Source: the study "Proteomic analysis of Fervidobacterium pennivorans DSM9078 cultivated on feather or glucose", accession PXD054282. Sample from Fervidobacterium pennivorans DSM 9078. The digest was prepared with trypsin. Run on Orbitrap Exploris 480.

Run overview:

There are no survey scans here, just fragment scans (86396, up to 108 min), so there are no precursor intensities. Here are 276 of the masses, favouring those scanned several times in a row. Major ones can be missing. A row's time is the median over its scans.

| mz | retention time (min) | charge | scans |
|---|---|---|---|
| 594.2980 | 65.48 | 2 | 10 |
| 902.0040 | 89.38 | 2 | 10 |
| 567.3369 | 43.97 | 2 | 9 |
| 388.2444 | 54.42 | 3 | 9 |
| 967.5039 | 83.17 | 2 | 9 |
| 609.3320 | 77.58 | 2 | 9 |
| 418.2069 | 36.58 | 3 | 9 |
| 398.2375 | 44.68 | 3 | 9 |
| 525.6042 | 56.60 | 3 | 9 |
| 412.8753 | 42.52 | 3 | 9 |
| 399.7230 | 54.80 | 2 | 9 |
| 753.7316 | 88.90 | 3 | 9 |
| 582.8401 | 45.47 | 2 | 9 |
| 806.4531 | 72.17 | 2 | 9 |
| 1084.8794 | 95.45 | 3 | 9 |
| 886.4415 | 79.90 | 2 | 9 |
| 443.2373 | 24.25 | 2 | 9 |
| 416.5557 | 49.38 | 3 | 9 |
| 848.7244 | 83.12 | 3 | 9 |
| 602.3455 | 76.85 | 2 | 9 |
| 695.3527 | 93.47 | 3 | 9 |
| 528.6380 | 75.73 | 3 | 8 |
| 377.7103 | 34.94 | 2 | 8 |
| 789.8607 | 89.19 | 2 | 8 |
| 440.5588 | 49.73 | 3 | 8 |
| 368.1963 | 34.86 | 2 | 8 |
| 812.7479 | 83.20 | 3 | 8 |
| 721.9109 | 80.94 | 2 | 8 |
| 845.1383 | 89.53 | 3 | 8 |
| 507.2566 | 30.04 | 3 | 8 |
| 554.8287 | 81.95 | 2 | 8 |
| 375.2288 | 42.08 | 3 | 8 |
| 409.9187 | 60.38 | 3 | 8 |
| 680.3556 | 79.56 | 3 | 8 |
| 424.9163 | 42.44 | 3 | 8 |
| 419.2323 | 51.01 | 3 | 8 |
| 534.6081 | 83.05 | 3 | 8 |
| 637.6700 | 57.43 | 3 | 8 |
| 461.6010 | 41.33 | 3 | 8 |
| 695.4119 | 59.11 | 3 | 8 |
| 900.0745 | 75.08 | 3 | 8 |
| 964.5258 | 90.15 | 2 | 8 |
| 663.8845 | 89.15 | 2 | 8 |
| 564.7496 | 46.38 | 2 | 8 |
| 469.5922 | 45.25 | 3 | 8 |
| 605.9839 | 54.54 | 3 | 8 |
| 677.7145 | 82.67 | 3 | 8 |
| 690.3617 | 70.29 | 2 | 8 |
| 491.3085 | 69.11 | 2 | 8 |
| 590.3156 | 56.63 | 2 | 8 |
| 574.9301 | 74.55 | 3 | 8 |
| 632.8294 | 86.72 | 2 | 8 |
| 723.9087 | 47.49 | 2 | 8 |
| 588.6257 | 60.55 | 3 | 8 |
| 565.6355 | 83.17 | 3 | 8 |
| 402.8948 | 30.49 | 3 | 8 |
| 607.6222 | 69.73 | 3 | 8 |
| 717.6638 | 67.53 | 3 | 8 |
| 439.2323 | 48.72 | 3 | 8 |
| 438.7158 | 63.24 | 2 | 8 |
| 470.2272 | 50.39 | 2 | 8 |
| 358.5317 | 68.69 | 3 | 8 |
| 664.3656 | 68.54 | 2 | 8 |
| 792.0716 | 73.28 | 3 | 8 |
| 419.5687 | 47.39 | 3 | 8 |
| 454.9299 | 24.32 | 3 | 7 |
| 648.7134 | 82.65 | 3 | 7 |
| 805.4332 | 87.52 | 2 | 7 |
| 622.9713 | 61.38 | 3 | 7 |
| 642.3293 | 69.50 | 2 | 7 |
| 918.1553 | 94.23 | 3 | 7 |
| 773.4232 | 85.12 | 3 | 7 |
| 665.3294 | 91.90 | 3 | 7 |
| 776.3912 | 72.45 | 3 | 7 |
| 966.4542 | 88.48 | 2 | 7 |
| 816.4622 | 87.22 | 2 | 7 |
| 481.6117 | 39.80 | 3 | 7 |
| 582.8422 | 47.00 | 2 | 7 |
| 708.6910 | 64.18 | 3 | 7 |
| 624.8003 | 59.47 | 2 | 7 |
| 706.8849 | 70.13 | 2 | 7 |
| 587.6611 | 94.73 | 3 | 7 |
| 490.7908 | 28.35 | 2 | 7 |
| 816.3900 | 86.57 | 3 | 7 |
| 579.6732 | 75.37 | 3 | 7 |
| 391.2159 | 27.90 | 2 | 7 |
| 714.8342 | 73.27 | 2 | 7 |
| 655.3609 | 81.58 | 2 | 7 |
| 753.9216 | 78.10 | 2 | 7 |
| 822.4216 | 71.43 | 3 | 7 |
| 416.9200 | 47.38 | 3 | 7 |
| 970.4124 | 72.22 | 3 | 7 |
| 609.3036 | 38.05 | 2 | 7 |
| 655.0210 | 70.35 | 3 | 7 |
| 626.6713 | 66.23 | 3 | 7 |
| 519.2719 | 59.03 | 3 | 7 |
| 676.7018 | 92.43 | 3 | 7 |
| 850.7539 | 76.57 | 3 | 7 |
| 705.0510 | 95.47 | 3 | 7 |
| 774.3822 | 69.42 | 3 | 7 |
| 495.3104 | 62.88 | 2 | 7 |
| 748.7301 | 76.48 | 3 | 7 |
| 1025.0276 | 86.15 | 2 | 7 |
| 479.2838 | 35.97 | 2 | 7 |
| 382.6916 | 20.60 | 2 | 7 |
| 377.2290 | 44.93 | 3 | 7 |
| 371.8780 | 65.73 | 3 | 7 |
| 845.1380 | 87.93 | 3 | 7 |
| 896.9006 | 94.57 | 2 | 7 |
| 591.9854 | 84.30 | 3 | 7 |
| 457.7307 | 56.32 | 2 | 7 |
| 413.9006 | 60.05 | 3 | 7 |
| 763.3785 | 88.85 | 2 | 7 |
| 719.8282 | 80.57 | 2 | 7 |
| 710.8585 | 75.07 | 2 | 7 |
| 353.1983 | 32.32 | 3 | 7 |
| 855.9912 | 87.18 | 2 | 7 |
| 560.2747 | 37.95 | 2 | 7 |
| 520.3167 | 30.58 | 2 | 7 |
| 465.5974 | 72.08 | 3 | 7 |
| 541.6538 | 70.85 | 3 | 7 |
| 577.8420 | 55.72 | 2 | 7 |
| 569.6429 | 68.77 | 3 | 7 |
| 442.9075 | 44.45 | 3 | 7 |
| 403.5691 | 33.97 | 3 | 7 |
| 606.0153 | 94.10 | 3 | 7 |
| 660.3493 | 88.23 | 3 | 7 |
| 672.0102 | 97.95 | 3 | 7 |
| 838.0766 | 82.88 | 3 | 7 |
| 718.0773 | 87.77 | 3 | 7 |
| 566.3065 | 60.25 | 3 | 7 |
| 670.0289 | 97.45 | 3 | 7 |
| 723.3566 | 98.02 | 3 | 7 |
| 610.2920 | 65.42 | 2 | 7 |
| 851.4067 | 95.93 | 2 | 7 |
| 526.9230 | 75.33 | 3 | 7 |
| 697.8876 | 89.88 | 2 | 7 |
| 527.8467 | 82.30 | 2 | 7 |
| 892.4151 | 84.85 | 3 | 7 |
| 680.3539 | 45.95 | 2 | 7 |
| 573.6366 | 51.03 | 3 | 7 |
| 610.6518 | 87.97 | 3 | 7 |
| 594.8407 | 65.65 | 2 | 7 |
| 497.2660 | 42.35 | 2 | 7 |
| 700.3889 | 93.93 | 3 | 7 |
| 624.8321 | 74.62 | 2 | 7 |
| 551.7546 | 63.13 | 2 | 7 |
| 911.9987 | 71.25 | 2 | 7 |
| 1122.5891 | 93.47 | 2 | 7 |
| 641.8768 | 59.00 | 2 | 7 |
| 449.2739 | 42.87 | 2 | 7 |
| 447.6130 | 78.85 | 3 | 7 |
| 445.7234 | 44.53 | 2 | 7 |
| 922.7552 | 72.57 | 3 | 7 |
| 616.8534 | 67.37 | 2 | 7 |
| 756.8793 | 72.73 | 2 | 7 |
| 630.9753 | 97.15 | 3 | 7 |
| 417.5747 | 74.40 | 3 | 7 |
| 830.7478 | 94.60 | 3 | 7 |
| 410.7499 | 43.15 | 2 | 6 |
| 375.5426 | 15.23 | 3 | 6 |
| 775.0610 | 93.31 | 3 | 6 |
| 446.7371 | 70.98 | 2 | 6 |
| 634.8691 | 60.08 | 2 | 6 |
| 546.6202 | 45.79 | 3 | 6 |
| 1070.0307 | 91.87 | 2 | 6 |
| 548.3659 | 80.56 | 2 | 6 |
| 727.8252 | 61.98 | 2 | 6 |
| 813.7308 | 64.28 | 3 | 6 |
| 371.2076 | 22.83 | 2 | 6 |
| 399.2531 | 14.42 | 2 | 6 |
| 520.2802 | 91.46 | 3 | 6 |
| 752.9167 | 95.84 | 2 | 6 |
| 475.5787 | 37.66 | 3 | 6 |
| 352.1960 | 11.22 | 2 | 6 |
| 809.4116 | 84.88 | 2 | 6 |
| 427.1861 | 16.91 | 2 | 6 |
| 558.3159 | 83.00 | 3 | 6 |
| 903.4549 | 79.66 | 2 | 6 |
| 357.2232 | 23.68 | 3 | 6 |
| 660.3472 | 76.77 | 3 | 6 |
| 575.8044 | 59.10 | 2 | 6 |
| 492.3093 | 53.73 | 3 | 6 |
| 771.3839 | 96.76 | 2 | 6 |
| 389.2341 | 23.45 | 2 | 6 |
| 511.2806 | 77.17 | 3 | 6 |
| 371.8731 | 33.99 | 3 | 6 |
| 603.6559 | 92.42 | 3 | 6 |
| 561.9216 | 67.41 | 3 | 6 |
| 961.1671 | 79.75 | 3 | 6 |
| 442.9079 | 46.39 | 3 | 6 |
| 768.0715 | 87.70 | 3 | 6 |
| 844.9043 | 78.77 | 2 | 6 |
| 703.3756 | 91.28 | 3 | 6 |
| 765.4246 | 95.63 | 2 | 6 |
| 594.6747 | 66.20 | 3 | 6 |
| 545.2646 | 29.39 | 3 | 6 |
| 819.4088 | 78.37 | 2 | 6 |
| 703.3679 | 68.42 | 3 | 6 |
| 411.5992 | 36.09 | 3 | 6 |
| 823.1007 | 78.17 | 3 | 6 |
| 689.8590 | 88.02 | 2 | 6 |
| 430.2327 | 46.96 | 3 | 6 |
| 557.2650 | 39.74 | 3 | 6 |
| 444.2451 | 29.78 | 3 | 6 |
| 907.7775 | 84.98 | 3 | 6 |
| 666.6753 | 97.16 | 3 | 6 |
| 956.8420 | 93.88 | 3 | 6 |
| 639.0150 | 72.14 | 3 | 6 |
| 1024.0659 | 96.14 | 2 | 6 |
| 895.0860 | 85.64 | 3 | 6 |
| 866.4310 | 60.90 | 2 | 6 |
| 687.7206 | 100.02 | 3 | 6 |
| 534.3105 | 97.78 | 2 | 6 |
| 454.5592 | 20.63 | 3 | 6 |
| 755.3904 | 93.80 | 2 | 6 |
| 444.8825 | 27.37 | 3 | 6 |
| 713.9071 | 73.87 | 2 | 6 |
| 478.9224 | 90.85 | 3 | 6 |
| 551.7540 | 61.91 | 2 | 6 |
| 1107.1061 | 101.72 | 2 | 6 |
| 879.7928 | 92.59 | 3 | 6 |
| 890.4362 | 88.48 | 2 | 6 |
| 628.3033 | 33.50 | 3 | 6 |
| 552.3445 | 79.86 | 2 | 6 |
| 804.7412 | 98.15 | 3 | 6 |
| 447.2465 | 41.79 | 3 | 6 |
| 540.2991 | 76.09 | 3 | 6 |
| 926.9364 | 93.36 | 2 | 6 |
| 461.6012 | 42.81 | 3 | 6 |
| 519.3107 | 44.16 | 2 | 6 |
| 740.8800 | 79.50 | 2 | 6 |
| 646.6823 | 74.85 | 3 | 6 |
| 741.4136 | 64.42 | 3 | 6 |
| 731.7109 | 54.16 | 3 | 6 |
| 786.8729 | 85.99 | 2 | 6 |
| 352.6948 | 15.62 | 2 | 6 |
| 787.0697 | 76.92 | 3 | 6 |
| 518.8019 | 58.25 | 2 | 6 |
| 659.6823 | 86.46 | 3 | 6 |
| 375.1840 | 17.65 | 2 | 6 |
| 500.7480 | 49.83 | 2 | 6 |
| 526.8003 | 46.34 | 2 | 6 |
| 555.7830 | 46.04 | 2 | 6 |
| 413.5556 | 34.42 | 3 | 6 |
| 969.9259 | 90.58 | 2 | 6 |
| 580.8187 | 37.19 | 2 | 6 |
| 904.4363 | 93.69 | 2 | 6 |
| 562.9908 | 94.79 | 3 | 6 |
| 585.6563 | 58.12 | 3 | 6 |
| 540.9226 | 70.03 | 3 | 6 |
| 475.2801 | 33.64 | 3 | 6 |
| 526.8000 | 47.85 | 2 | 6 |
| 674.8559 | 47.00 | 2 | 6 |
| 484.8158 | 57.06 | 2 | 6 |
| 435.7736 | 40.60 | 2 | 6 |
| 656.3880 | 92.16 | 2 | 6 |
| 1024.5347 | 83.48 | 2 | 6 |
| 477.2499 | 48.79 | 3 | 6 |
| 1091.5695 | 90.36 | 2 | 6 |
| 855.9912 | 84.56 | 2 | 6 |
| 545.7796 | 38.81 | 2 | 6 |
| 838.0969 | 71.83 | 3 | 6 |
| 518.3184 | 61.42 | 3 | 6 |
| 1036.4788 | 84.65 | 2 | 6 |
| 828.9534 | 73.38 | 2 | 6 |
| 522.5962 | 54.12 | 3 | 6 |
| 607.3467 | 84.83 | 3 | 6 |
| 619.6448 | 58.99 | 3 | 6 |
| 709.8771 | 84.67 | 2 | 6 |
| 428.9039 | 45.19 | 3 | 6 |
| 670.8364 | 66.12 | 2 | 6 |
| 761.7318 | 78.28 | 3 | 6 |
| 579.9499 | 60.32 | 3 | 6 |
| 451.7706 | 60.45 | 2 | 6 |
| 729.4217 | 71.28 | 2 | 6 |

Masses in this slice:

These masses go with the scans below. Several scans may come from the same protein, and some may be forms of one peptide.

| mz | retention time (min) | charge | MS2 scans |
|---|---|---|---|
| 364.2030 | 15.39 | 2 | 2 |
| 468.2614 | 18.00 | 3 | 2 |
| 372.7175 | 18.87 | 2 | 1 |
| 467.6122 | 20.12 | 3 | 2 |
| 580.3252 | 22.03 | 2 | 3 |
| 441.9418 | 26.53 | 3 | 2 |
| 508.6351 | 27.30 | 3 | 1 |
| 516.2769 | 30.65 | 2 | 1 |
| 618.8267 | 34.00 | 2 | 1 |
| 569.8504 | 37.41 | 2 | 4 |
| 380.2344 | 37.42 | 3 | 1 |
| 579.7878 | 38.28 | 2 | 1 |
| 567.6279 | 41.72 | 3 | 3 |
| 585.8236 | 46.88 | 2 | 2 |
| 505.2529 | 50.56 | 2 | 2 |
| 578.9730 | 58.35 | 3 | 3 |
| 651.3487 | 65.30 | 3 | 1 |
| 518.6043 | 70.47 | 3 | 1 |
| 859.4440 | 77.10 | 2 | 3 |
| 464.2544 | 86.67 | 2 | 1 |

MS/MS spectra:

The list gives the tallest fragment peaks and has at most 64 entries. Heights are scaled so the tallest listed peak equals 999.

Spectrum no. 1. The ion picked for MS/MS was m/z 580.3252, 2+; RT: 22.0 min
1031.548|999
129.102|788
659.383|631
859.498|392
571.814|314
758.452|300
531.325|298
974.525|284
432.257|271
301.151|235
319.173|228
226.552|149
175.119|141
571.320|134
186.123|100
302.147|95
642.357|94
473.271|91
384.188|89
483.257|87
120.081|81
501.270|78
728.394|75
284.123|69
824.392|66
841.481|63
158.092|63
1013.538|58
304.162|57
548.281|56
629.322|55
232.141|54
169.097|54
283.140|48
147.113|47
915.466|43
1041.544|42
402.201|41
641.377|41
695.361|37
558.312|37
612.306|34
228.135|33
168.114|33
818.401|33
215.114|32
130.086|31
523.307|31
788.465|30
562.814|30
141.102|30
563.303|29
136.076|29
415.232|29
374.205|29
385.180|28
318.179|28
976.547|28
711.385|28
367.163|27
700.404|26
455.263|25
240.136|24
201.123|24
Suggested sequence: KGDTVQVISGR
Estimated confidence: 0.99
Next best: n/a
Source protein: Large ribosomal subunit protein uL24 (rplX, H9UD86)
Peaks accounted for:
y1: 175.119
y2: 232.141
y3: 319.173
y4: 432.257
y5: 531.325
y6: 659.383
y7: 758.452
y8: 859.498
y9: 974.525
y10: 1031.548
b2: 186.123
b3: 301.151
b4: 402.201
b5: 501.270
b6: 629.322
b7: 728.394
b8: 841.481
y1-NH3: 158.092
y2-NH3: 215.114
y3-NH3: 302.147
y4-NH3: 415.232
y6-H2O: 641.377
y6-NH3: 642.357
y10-H2O: 1013.538
b2-H2O: 168.114
b2-NH3: 169.097
b3-H2O: 283.140
b3-NH3: 284.123
b4-H2O: 384.188
b5-H2O: 483.257
a4: 374.205
a5: 473.271
a7: 700.404
parent-H2O^2: 571.320
parent-NH3^2: 571.814
int(TV): 201.123
int(VQ): 228.135

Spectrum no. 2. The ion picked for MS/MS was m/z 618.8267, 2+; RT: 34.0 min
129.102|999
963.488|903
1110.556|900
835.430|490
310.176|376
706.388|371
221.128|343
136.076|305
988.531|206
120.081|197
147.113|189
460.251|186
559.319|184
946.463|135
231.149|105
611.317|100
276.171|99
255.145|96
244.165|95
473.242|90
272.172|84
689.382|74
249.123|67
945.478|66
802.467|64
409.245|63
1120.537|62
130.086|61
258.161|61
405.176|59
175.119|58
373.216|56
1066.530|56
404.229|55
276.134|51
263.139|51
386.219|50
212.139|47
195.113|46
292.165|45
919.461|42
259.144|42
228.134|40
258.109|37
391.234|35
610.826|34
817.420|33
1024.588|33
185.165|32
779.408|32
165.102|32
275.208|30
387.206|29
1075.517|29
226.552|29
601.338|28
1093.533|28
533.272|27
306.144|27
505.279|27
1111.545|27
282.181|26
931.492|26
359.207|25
Suggested sequence: TFGELGEEVKK
Estimated confidence: 0.99
Next best: n/a
Source protein: dITP/XTP pyrophosphatase (Ferpe_0044, H9U9L3)
Peaks accounted for:
y1: 147.113
y2: 275.208
y6: 689.382
y7: 802.467
y9: 988.531
b2: 249.123
b3: 306.144
y1-H2O: 129.102
y1-NH3: 130.086
a2: 221.128
F immonium: 120.081

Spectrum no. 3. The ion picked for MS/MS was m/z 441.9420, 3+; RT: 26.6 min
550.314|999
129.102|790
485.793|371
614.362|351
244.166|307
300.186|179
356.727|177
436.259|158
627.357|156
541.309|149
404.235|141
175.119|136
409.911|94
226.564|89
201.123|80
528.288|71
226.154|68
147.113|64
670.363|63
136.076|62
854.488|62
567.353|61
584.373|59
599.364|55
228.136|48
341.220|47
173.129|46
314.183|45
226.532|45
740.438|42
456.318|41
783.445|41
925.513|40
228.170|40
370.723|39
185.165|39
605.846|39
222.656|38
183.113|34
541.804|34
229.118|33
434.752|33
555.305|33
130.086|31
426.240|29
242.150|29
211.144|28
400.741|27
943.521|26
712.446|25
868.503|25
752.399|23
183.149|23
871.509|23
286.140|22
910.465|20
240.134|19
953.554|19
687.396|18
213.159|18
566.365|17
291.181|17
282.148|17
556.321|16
Suggested sequence: GKRGEVIQVLPK
Estimated confidence: 0.99
Next best: n/a
Source protein: Large ribosomal subunit protein uL24 (rplX, H9UD86)
Peaks accounted for:
y1: 147.113
y2: 244.166
y4: 456.318
y5: 584.373
b5: 528.288
b6: 627.357
b6^2: 314.183
b7: 740.438
b7^2: 370.723
b8: 868.503
b8^2: 434.752
y1-H2O: 129.102
y1-NH3: 130.086
y2-H2O: 226.154
y5-NH3: 567.353
b8-NH3^2: 426.240
a6: 599.364
a7: 712.446
parent-NH3^3: 436.259

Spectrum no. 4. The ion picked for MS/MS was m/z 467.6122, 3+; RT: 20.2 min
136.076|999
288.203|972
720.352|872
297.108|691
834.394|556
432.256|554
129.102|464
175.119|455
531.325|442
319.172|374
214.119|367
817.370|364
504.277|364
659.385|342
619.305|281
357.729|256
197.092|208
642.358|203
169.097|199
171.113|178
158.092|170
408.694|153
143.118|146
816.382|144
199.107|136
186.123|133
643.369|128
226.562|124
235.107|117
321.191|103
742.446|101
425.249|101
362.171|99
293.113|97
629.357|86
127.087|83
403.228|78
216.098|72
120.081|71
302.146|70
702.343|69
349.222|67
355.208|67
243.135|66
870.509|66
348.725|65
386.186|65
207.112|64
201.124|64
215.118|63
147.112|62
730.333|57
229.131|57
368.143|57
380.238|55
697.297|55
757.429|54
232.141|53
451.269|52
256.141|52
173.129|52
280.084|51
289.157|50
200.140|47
Against scan 1, the neutral mass is about 241.18 Da heavier. The peaks in common include scan 1's y1, y2, y3, y4, y5 and y6. Moved by the same mass: scan 1's b5 to 742.446 (b7 here), b6 to 870.509 (b8 here).
Suggested sequence: IKKGDTVQVISGR
Estimated confidence: 0.98
Next best: n/a
Source protein: Large ribosomal subunit protein uL24 (rplX, H9UD86)
Peaks accounted for:
y1: 175.119
y2: 232.141
y3: 319.172
y4: 432.256
y5: 531.325
y6: 659.385
b7: 742.446
b8: 870.509
y1-NH3: 158.092
y3-NH3: 302.146
y6-NH3: 642.358
y6-H2O^2: 321.191

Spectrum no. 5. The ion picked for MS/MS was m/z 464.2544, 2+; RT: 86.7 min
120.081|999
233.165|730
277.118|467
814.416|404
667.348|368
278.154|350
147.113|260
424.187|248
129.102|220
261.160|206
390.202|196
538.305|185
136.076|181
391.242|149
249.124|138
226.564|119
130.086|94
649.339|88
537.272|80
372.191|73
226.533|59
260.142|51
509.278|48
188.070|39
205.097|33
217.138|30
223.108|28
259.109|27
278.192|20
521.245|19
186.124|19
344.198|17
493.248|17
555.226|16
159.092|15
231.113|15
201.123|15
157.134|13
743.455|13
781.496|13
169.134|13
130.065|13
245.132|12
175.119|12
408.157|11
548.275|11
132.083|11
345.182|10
Suggested sequence: LFEFLMK
Estimated confidence: 0.99
Next best: n/a
Source protein: dITP/XTP pyrophosphatase (Ferpe_0044, H9U9L3)
Peaks accounted for:
y1: 147.113
y2: 278.154
y4: 538.305
y5: 667.348
y6: 814.416
b2: 261.160
b3: 390.202
b4: 537.272
y1-H2O: 129.102
y1-NH3: 130.086
y2-H2O: 260.142
y5-H2O: 649.339
b3-H2O: 372.191
a2: 233.165
a4: 509.278
int(LM-CO): 217.138
int(LM): 245.132
int(FE-CO): 249.124
int(FE-H2O): 259.109
int(FE): 277.118
int(FEF): 424.187
int(EFLM): 521.245
F immonium: 120.081

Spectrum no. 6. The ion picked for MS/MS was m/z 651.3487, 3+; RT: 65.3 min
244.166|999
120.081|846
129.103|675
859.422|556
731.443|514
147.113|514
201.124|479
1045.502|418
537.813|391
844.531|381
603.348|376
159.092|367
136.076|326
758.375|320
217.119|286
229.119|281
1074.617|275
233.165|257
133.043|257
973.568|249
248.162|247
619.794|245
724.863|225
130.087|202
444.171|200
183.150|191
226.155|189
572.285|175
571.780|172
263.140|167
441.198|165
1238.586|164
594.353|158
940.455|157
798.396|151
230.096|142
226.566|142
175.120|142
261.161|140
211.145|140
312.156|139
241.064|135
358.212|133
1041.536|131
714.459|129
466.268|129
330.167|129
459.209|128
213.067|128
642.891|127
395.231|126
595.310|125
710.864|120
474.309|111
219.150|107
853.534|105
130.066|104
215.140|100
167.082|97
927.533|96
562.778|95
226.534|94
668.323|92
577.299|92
Suggested sequence: EIRGDKGFGYDPIFIPK
Estimated confidence: 0.90
Next best: n/a
Source protein: dITP/XTP pyrophosphatase (Ferpe_0044, H9U9L3)
Peaks accounted for:
y1: 147.113
y2: 244.166
y6: 714.459
b11: 1238.586
b11^2: 619.794
b12^2: 668.323
b13^2: 724.863
b14^2: 798.396
y1-H2O: 129.103
y1-NH3: 130.087
y2-H2O: 226.155
a2: 215.140
int(PIF): 358.212
F immonium: 120.081
Y immonium: 136.076
Likely co-fragmented peptide: C(+57.02)PWTYEAFTK (2+), giving y2 248.162, y3 395.231, b3 444.171, y4 466.268, y5 595.310, y6 758.375, y7 859.422, y8 1045.502

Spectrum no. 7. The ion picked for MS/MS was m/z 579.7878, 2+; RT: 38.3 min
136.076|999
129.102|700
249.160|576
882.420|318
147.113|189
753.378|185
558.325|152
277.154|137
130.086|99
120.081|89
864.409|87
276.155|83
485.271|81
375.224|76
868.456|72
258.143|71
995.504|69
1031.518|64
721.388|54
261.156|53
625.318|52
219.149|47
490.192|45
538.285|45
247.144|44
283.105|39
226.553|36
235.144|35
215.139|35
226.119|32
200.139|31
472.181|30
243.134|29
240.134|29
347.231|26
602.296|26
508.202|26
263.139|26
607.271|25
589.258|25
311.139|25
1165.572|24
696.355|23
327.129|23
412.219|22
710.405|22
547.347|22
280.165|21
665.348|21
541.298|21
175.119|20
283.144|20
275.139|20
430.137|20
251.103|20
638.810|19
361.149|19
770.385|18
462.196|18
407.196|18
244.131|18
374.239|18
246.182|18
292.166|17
Suggested sequence: YLEGASYVEK
Estimated confidence: 0.99
Next best: n/a
Source protein: dITP/XTP pyrophosphatase (Ferpe_0044, H9U9L3)
Peaks accounted for:
y1: 147.113
y2: 276.155
y3: 375.224
y4: 538.285
y5: 625.318
y6: 696.355
y7: 753.378
y8: 882.420
y9: 995.504
b2: 277.154
y1-H2O: 129.102
y1-NH3: 130.086
y2-H2O: 258.143
y8-H2O: 864.409
a2: 249.160
int(LE-CO): 215.139
int(YV-CO): 235.144
int(LE): 243.134
int(SY): 251.103
int(YV): 263.139
Y immonium: 136.076
Likely co-fragmented peptide: KYFYPSLNK (2+), giving y2 261.156, b2 292.166, y3 374.239, y5 558.325, b4 602.296, y6 721.388, y7 868.456, y8 1031.518

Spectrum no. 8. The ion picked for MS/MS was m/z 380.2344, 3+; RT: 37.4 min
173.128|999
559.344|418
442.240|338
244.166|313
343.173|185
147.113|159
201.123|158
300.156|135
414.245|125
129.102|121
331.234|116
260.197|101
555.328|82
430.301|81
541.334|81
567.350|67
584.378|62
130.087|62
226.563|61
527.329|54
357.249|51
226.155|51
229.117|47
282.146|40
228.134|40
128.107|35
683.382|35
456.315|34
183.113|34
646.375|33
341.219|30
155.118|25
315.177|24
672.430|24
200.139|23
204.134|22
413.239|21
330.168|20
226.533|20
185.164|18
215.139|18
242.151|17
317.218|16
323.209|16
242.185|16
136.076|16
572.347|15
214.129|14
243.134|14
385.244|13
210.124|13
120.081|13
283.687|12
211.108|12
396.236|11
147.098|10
Relative to scan 3, the neutral mass is about 185.12 Da lighter. The peaks in common include that scan's y1, y2, y4 and y5. Moved by the same mass: that scan's b5 to 343.173 (b3 here), b6 to 442.240 (b4 here), b7 to 555.328 (b5 here), b8 to 683.382 (b6 here).
Suggested sequence: RGEVIQVLPK
Estimated confidence: 0.99
Next best: n/a
Source protein: Large ribosomal subunit protein uL24 (rplX, H9UD86)
Peaks accounted for:
y1: 147.113
y2: 244.166
y3: 357.249
y4: 456.315
y5: 584.378
b2: 214.129
b3: 343.173
b4: 442.240
b5: 555.328
b6: 683.382
y1-H2O: 129.102
y1-NH3: 130.087
y2-H2O: 226.155
y5-NH3: 567.350
a3: 315.177
a4: 414.245
a5: 527.329
int(VIQ): 341.219

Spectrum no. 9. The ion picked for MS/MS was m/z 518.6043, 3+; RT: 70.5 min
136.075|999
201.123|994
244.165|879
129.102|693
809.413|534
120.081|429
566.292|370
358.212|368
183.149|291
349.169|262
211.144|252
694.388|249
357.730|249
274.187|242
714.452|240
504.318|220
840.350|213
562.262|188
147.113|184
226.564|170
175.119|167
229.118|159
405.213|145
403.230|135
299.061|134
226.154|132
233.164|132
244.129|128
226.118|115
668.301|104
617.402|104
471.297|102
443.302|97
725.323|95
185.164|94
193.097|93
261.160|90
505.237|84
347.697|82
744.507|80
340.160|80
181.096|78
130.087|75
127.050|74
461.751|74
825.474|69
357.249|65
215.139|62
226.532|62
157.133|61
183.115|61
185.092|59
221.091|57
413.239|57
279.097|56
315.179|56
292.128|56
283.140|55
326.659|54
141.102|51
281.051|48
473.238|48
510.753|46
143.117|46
Against scan 6, this peptide measures about 398.23 Da lighter. Shared peaks include that scan's y1, y2 and y6. Shifted by that mass: scan 6's b11 to 840.350 (b8 here).
Suggested sequence: GDKGFGYDPIFIPK
Estimated confidence: 0.99
Next best: n/a
Source protein: dITP/XTP pyrophosphatase (Ferpe_0044, H9U9L3)
Peaks accounted for:
y1: 147.113
y2: 244.165
y3: 357.249
y4: 504.318
y5: 617.402
y6: 714.452
y6^2: 357.730
b5: 505.237
b6: 562.262
b7: 725.323
b8: 840.350
y1-H2O: 129.102
y1-NH3: 130.087
y2-H2O: 226.154
b3-H2O: 283.140
b4-H2O: 340.160
int(PIF): 358.212
int(PIFI): 471.297
int(DPIF): 473.238
F immonium: 120.081
Y immonium: 136.075

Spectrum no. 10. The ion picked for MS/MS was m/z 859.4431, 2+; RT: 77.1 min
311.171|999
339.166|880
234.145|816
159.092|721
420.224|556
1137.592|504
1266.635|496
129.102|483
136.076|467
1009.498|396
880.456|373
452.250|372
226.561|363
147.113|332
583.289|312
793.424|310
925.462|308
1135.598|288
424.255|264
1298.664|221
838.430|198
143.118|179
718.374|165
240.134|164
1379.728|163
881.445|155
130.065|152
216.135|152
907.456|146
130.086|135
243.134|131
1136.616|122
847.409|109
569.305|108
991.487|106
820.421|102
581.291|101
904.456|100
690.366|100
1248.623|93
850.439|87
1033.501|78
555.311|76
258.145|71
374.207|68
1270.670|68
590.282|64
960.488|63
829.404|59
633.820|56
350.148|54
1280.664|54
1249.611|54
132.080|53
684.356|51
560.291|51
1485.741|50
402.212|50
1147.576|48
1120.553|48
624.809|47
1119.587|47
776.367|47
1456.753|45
Suggested sequence: (-17.03)-QGGIIEKESPLYWSK
Estimated confidence: 0.99
Next best: n/a
Source protein: Large ribosomal subunit protein uL24 (rplX, H9UD86)
Peaks accounted for:
y1: 147.113
y2: 234.145
y3: 420.224
y4: 583.289
y6: 793.424
y7: 880.456
y8: 1009.498
y9: 1137.592
y9^2: 569.305
y10: 1266.635
y10^2: 633.820
y11: 1379.728
y11^2: 690.366
b4: 339.166
b5: 452.250
b6: 581.291
b8: 838.430
b9: 925.462
b11: 1135.598
b12: 1298.664
y1-H2O: 129.102
y1-NH3: 130.086
y2-H2O: 216.135
y3-H2O: 402.212
y8-H2O: 991.487
y9-H2O: 1119.587
y9-H2O^2: 560.291
y10-H2O: 1248.623
y10-NH3: 1249.611
b8-H2O: 820.421
b9-H2O: 907.456
a4: 311.171
a5: 424.255
a12: 1270.670
parent-H2O^2: 850.439
int(EK-H2O): 240.134
int(IE): 243.134
int(EK): 258.145
int(YW): 350.148
int(PLY): 374.207
Y immonium: 136.076
W immonium: 159.092

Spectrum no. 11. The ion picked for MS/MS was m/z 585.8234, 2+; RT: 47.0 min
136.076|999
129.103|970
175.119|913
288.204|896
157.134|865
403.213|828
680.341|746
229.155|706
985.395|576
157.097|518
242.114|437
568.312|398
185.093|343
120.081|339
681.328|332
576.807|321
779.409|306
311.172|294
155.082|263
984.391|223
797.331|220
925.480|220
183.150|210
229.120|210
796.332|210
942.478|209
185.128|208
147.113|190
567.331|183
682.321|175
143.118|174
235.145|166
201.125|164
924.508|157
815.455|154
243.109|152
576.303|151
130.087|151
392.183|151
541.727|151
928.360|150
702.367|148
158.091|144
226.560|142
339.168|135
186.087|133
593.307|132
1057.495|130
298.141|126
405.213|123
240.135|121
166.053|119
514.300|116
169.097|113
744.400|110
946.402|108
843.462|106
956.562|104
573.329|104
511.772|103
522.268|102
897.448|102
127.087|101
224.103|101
Suggested sequence: QGGIIEKESPL
Estimated confidence: 0.75
Next best: n/a
Source protein: Large ribosomal subunit protein uL24 (rplX, H9UD86), if the peptide is right
Peaks accounted for:
y2: 229.155
y5: 573.329
y6: 702.367
y7: 815.455
b2: 186.087
b3: 243.109
b4-NH3: 339.168
a2: 158.091

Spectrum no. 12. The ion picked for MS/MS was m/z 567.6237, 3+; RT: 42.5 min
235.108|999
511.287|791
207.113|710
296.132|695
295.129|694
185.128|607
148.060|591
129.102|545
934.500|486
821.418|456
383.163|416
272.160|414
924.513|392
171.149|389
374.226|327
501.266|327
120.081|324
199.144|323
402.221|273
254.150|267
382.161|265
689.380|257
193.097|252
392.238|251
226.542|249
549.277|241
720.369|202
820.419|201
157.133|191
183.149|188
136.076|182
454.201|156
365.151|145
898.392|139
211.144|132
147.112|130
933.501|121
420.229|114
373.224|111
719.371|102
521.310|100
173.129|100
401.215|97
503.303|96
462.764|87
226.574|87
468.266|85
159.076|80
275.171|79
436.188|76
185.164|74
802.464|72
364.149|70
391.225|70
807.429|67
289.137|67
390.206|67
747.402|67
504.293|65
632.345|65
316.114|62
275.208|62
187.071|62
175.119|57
Suggested sequence: GYDKTFGELGEEVKK via the M+1 peak
Estimated confidence: 0.65
Next best: n/a
Source protein: dITP/XTP pyrophosphatase (Ferpe_0044, H9U9L3), if the peptide is right
Peaks accounted for:
y1: 147.112
y2: 275.208
y6: 689.380
y7: 802.464
b8: 898.392
y1-H2O: 129.102
a2: 193.097
F immonium: 120.081
Y immonium: 136.076

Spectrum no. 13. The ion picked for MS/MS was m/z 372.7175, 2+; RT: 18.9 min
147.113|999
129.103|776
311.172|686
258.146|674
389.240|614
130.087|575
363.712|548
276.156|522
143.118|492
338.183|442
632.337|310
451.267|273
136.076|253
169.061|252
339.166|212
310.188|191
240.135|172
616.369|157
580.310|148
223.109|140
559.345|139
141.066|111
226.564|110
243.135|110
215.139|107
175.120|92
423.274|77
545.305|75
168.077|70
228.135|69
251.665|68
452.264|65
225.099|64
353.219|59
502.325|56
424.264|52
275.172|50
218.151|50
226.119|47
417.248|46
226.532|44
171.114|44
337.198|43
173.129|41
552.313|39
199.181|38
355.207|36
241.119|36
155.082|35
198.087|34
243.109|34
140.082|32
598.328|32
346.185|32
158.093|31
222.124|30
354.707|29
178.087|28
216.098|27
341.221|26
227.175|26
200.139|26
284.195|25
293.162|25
Suggested sequence: QGGIIEK
Estimated confidence: 0.99
Next best: n/a
Source protein: Large ribosomal subunit protein uL24 (rplX, H9UD86)
Peaks accounted for:
y1: 147.113
y2: 276.156
y3: 389.240
y4: 502.325
y4^2: 251.665
y5: 559.345
y6: 616.369
b3: 243.109
y1-H2O: 129.103
y1-NH3: 130.087
y2-H2O: 258.146
b2-H2O: 168.077
b2-NH3: 169.061
b3-H2O: 225.099
b4-H2O: 338.183
b4-NH3: 339.166
b5-H2O: 451.267
b6-H2O: 580.310
a2: 158.093
parent-H2O^2: 363.712
int(GI-CO): 143.118
int(GI): 171.114
int(II-CO): 199.181
int(IE-CO): 215.139
int(II): 227.175
int(GGI): 228.135
int(IE): 243.135
int(GGII): 341.221

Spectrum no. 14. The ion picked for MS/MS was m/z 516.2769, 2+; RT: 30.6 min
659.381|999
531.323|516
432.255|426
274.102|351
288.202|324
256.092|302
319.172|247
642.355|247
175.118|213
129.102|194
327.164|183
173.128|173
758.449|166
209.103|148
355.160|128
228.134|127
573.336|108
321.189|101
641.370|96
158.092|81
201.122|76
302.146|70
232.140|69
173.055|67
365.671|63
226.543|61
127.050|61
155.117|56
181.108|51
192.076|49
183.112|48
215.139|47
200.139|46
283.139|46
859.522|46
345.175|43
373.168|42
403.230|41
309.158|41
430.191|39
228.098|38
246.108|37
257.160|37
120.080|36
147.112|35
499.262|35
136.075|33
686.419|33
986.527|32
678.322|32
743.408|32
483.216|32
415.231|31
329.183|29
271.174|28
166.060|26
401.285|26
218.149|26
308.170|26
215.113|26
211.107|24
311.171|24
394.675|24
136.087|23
Against scan 1, this peptide measures about 128.10 Da lighter. The peaks in common include scan 1's y1, y2, y3, y4, y5, y6 and y7. Shifted by that mass: scan 1's b3 to 173.055 (b2 here), b4 to 274.102 (b3 here), b5 to 373.168 (b4 here).
Suggested sequence: GDTVQVISGR
Estimated confidence: 0.99
Next best: n/a
Source protein: Large ribosomal subunit protein uL24 (rplX, H9UD86)
Peaks accounted for:
y1: 175.118
y2: 232.140
y3: 319.172
y4: 432.255
y5: 531.323
y6: 659.381
y7: 758.449
b2: 173.055
b3: 274.102
b4: 373.168
y1-NH3: 158.092
y2-NH3: 215.113
y3-NH3: 302.146
y4-NH3: 415.231
y5-H2O^2: 257.160
y6-H2O: 641.370
y6-NH3: 642.355
y6-H2O^2: 321.189
b3-H2O: 256.092
b4-H2O: 355.160
b5-H2O: 483.216
a3: 246.108
a4: 345.175
int(TV-CO): 173.128
int(TV-H2O): 183.112
int(VQ-CO): 200.139
int(TV): 201.122
int(VQ): 228.134
int(TVQ-H2O): 311.171
int(TVQ): 329.183

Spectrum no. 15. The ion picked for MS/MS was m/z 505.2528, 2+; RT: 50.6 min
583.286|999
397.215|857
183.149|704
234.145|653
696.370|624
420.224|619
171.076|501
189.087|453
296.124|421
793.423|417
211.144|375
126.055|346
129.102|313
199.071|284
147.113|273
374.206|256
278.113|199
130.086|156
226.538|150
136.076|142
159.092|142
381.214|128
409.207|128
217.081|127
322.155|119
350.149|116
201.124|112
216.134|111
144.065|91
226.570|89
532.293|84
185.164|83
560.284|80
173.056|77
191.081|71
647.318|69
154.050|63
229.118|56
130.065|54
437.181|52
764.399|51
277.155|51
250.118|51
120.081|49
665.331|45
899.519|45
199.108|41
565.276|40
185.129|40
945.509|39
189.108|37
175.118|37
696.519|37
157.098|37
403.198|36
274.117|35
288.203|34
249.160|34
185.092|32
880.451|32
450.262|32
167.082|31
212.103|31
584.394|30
Against scan 10, the neutral mass is about 708.38 Da lighter. The peaks in common include scan 10's y1, y2, y3, y4, y6 and y7. Moved by the same mass: that scan's b9 to 217.081 (b2 here).
Suggested sequence: ESPLYWSK
Estimated confidence: 0.99
Next best: n/a
Source protein: Large ribosomal subunit protein uL24 (rplX, H9UD86)
Peaks accounted for:
y1: 147.113
y2: 234.145
y3: 420.224
y4: 583.286
y5: 696.370
y6: 793.423
y6^2: 397.215
y7: 880.451
b2: 217.081
y1-H2O: 129.102
y1-NH3: 130.086
y2-H2O: 216.134
y3-NH3: 403.198
y4-H2O: 565.276
b2-H2O: 199.071
b3-H2O: 296.124
b4-H2O: 409.207
a2: 189.087
int(SP-CO): 157.098
int(SP-H2O): 167.082
int(PL-CO): 183.149
int(SP): 185.092
int(PL): 211.144
int(LY-CO): 249.160
int(WS): 274.117
int(LY): 277.155
int(YW-CO): 322.155
int(YW): 350.149
int(PLY): 374.206
int(YWS): 437.181
int(PLYW): 560.284
int(PLYWS): 647.318
Y immonium: 136.076
W immonium: 159.092

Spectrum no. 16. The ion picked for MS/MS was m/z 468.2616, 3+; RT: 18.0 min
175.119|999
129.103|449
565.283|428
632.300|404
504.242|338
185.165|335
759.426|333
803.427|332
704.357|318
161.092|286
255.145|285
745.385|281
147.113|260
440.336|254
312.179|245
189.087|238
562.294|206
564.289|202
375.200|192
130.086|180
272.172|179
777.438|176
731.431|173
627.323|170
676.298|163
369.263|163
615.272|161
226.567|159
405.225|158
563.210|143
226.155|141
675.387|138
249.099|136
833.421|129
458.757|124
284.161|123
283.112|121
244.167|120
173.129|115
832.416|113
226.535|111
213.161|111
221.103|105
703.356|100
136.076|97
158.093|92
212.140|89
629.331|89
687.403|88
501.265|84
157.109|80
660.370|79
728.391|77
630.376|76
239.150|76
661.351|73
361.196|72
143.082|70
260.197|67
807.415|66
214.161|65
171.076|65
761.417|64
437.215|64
Relative to scan 1, the neutral mass is about 243.13 Da heavier. Recurring here: scan 1's b5, b6 and b7. Moved by the same mass: scan 1's y3 to 562.294 (y5 here), y4 to 675.387 (y6 here).
Suggested sequence: KGDTVQVISGRDK
Estimated confidence: 0.90
Next best: n/a
Source protein: Large ribosomal subunit protein uL24 (rplX, H9UD86)
Peaks accounted for:
y1: 147.113
y5: 562.294
y6: 675.387
b5: 501.265
b6: 629.331
b7: 728.391
y1-H2O: 129.103
y1-NH3: 130.086
Likely co-fragmented peptide: TSLQEAER (2+), giving y1 175.119, b2 189.087, y3 375.200, y4 504.242, y5 632.300, y6 745.385, y7 832.416

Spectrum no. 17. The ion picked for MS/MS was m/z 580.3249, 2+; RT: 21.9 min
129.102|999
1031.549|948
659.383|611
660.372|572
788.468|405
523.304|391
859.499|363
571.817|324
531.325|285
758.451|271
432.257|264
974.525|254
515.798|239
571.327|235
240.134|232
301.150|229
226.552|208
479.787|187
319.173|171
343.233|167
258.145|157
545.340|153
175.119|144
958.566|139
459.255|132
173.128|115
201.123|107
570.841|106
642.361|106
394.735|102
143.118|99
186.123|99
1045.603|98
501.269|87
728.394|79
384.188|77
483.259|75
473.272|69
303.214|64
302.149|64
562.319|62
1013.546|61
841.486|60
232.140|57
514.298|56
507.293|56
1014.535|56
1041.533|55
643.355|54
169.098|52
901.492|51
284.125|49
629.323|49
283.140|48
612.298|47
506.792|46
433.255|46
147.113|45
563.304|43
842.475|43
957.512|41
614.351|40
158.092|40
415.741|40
The same precursor as scan 1 and at about the same time. Recurring here: scan 1's y3, y4, y5, y6, y7, y8, y9 and y10.
Suggested sequence: KGDTVQVISGR
Estimated confidence: 0.99
Next best: n/a
Source protein: Large ribosomal subunit protein uL24 (rplX, H9UD86)
Peaks accounted for:
y1: 175.119
y2: 232.140
y3: 319.173
y4: 432.257
y5: 531.325
y6: 659.383
y7: 758.451
y8: 859.499
y9: 974.525
y10: 1031.549
b2: 186.123
b3: 301.150
b5: 501.269
b6: 629.323
b7: 728.394
y1-NH3: 158.092
y3-NH3: 302.149
y5-NH3: 514.298
y6-NH3: 642.361
y8-NH3: 842.475
y10-H2O: 1013.546
b2-NH3: 169.098
b3-H2O: 283.140
b3-NH3: 284.125
b4-H2O: 384.188
b5-H2O: 483.259
b6-NH3: 612.298
a5: 473.272
parent-NH3^2: 571.817
int(TV-CO): 173.128
int(TV): 201.123
int(ISG-H2O): 240.134
int(ISG): 258.145

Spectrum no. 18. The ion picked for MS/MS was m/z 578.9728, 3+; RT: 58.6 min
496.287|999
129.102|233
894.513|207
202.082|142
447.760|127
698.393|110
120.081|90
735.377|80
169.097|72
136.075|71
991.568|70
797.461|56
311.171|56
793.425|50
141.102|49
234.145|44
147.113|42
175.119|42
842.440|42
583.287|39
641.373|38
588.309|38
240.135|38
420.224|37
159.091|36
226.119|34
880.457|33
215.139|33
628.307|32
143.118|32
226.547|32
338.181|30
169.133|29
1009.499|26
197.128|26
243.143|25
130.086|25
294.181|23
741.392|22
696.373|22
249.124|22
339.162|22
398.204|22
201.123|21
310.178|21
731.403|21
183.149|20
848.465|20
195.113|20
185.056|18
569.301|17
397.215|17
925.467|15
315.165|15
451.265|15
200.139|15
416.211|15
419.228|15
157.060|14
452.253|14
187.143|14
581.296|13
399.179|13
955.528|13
Relative to scan 10, this peptide measures about 17.02 Da heavier. Shared peaks include scan 10's y1, y2, y3, y4, y6, y7, y8 and y9^2.
Suggested sequence: QGGIIEKESPLYWSK
Estimated confidence: 0.99
Next best: n/a
Source protein: Large ribosomal subunit protein uL24 (rplX, H9UD86)
Peaks accounted for:
y1: 147.113
y2: 234.145
y3: 420.224
y4: 583.287
y5: 696.373
y6: 793.425
y6^2: 397.215
y7: 880.457
y8: 1009.499
y9^2: 569.301
y1-H2O: 129.102
y1-NH3: 130.086
b4-H2O: 338.181
b5-H2O: 451.265
b5-NH3: 452.253
b6-NH3: 581.296
b8-H2O^2: 419.228
b9-NH3: 925.467
Y immonium: 136.075
W immonium: 159.091

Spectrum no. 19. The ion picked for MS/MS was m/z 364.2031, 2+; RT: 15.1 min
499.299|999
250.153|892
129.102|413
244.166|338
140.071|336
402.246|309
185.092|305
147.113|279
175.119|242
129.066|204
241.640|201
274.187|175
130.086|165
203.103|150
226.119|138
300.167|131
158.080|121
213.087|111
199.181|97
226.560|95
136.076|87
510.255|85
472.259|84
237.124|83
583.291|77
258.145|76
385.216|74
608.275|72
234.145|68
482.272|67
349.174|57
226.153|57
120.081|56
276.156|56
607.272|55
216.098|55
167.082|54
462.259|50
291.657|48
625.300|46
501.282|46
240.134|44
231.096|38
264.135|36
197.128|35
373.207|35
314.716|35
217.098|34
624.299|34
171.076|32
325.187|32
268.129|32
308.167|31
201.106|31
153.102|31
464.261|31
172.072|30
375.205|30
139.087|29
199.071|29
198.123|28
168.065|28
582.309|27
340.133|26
Suggested sequence: (-17.03)-QGGIIEK
Estimated confidence: 0.90
Next best: n/a
Source protein: Large ribosomal subunit protein uL24 (rplX, H9UD86)
Peaks accounted for:
y1: 147.113
y2: 276.156
y1-H2O: 129.102
y1-NH3: 130.086
y2-H2O: 258.145

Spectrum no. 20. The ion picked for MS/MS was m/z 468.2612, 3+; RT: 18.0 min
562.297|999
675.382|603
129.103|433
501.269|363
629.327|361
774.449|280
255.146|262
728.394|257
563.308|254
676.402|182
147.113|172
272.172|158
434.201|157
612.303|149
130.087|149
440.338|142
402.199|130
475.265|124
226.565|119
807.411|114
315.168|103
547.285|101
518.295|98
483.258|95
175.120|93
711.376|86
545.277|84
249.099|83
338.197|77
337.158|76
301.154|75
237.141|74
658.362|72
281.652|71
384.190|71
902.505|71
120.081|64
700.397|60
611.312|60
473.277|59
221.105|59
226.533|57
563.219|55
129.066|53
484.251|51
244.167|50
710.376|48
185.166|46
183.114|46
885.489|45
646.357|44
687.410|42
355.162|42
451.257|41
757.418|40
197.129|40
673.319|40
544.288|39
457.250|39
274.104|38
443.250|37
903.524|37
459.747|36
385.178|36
Same precursor as scan 16 and at about the same time. The peaks in common include that scan's b5, b6, b7, y1, y5 and y6.
Suggested sequence: KGDTVQVISGRDK
Estimated confidence: 0.99
Next best: n/a
Source protein: Large ribosomal subunit protein uL24 (rplX, H9UD86)
Peaks accounted for:
y1: 147.113
y4: 475.265
y5: 562.297
y5^2: 281.652
y6: 675.382
y6^2: 338.197
y7: 774.449
y8: 902.505
b3: 301.154
b4: 402.199
b5: 501.269
b6: 629.327
b6^2: 315.168
b7: 728.394
y1-H2O: 129.103
y1-NH3: 130.087
y4-H2O: 457.250
y5-H2O: 544.288
y7-NH3: 757.418
y8-NH3: 885.489
b4-H2O: 384.190
b4-NH3: 385.178
b5-H2O: 483.258
b6-H2O: 611.312
b6-NH3: 612.303
b7-NH3: 711.376
a5: 473.277
a7: 700.397
int(GDT): 274.104

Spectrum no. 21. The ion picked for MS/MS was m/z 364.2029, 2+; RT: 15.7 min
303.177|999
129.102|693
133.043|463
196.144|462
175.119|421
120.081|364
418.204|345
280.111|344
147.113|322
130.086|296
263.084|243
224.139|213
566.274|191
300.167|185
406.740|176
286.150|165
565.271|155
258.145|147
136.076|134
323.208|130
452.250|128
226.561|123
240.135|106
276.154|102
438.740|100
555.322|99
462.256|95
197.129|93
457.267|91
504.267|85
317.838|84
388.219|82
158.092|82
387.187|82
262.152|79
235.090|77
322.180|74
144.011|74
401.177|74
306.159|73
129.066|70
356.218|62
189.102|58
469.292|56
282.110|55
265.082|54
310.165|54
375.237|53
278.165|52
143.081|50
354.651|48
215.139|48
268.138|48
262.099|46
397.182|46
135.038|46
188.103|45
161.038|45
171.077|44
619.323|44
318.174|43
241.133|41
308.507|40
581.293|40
Suggested sequence: (-17.03)-QGGIIEK
Estimated confidence: 0.40
Next best: n/a
Source protein: Large ribosomal subunit protein uL24 (rplX, H9UD86), if the peptide is right
Peaks accounted for:
y1: 147.113
y2: 276.154
b5: 452.250
b6: 581.293
y1-H2O: 129.102
y1-NH3: 130.086
y2-H2O: 258.145

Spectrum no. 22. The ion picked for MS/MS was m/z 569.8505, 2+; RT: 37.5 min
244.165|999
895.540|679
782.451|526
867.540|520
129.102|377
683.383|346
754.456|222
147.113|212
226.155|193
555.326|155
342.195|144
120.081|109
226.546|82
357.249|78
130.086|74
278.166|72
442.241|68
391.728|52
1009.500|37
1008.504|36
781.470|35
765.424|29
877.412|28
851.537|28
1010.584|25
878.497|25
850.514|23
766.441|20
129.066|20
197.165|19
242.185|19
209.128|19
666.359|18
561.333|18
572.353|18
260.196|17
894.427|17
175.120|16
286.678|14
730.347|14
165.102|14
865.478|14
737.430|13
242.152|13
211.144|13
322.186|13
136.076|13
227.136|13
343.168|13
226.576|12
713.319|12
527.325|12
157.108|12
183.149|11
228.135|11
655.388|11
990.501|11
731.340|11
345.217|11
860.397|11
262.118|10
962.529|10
The same neutral mass as scan 8, in a different charge state and at about the same time. Recurring here: scan 8's b3, b4, b5, b6, y1, y2 and y3.
Suggested sequence: RGEVIQVLPK
Estimated confidence: 0.99
Next best: n/a
Source protein: Large ribosomal subunit protein uL24 (rplX, H9UD86)
Peaks accounted for:
y1: 147.113
y2: 244.165
y3: 357.249
b3: 343.168
b4: 442.241
b5: 555.326
b5^2: 278.166
b6: 683.383
b6^2: 342.195
b7: 782.451
b7^2: 391.728
b8: 895.540
y1-H2O: 129.102
y1-NH3: 130.086
y2-H2O: 226.155
y2-NH3: 227.136
b6-NH3: 666.359
b7-NH3: 765.424
a6: 655.388
a7: 754.456
a8: 867.540
parent-NH3^2: 561.333
int(LP-CO): 183.149
int(LP): 211.144
int(QV): 228.135

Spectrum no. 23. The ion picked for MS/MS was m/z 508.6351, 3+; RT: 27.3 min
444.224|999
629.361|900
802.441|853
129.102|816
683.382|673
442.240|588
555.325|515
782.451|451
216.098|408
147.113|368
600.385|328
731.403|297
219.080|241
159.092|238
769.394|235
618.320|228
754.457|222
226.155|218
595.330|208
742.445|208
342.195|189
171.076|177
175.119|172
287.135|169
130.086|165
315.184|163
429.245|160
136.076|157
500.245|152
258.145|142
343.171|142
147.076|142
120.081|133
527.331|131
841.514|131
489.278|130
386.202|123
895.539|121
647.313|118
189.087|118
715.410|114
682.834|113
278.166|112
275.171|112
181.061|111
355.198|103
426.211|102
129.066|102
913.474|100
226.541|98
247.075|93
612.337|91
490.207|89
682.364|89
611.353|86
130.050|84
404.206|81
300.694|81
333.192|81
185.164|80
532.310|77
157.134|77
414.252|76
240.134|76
Compared with scan 22, the neutral mass is about 385.20 Da heavier. Shared peaks include scan 22's b4, b5, b5^2, b6, b6^2, b7, b8 and y1. Shifted by that mass: scan 22's y2 to 629.361 (y5 here), y3 to 742.445 (y6 here).
Suggested sequence: RGEVIQVLPKEQK
Estimated confidence: 0.99
Next best: n/a
Source protein: Large ribosomal subunit protein uL24 (rplX, H9UD86)
Peaks accounted for:
y1: 147.113
y2: 275.171
y4: 532.310
y5: 629.361
y5^2: 315.184
y6: 742.445
y7: 841.514
b3: 343.171
b4: 442.240
b5: 555.325
b5^2: 278.166
b6: 683.382
b6^2: 342.195
b7: 782.451
b8: 895.539
y1-H2O: 129.102
y1-NH3: 130.086
y2-NH3: 258.145
y3-H2O: 386.202
y5-H2O: 611.353
y5-NH3: 612.337
b6-H2O^2: 333.192
a5: 527.331
a7: 754.457
int(PKE): 355.198
Likely co-fragmented peptide: SQALENSLR (2+), giving y1 175.119, b2 216.098, b3 287.135, y4 489.278, y5 618.320, y6 731.403, y7 802.441

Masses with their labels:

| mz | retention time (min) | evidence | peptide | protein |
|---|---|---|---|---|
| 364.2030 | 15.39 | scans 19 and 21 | (-17.03)-QGGIIEK | rplX |
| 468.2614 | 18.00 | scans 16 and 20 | KGDTVQVISGRDK | rplX |
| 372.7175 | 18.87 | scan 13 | QGGIIEK | rplX |
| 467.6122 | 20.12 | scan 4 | IKKGDTVQVISGR | rplX |
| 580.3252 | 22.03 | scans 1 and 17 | KGDTVQVISGR | rplX |
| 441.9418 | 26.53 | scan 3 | GKRGEVIQVLPK | rplX |
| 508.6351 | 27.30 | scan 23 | RGEVIQVLPKEQK | rplX |
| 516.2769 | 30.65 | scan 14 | GDTVQVISGR | rplX |
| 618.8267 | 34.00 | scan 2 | TFGELGEEVKK | dITP/XTP pyrophosphatase (H9U9L3) |
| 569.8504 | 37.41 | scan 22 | RGEVIQVLPK | rplX |
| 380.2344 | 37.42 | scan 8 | RGEVIQVLPK | rplX |
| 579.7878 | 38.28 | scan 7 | YLEGASYVEK | dITP/XTP pyrophosphatase (H9U9L3) |
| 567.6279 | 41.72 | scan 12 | GYDKTFGELGEEVKK via the M+1 peak (uncertain) | dITP/XTP pyrophosphatase (H9U9L3), if the peptide is right |
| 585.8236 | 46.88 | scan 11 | QGGIIEKESPL (uncertain) | rplX, if the peptide is right |
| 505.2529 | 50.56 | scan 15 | ESPLYWSK | rplX |
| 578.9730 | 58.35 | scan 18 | QGGIIEKESPLYWSK | rplX |
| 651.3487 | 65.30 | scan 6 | EIRGDKGFGYDPIFIPK | dITP/XTP pyrophosphatase (H9U9L3) |
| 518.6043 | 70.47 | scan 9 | GDKGFGYDPIFIPK | dITP/XTP pyrophosphatase (H9U9L3) |
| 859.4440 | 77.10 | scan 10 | (-17.03)-QGGIIEKESPLYWSK | rplX |
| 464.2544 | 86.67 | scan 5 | LFEFLMK | dITP/XTP pyrophosphatase (H9U9L3) |

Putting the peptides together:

- Scans 1, 3, 4, 8, 10, 13, 14, 15, 16, 17, 18, 19, 20, 22 and 23: 10 peptides of Large ribosomal subunit protein uL24 (rplX, H9UD86). These scans cover residues 5-34 and 55-69 of its 107 residues. Scans 11 and 21 may belong here too.
- Scans 2, 5, 6, 7 and 9: 5 peptides of dITP/XTP pyrophosphatase (Ferpe_0044, H9U9L3). These scans cover residues 98-107, 153-169, 174-184 and 196-202 of its 208 residues. Scan 12 may belong here too.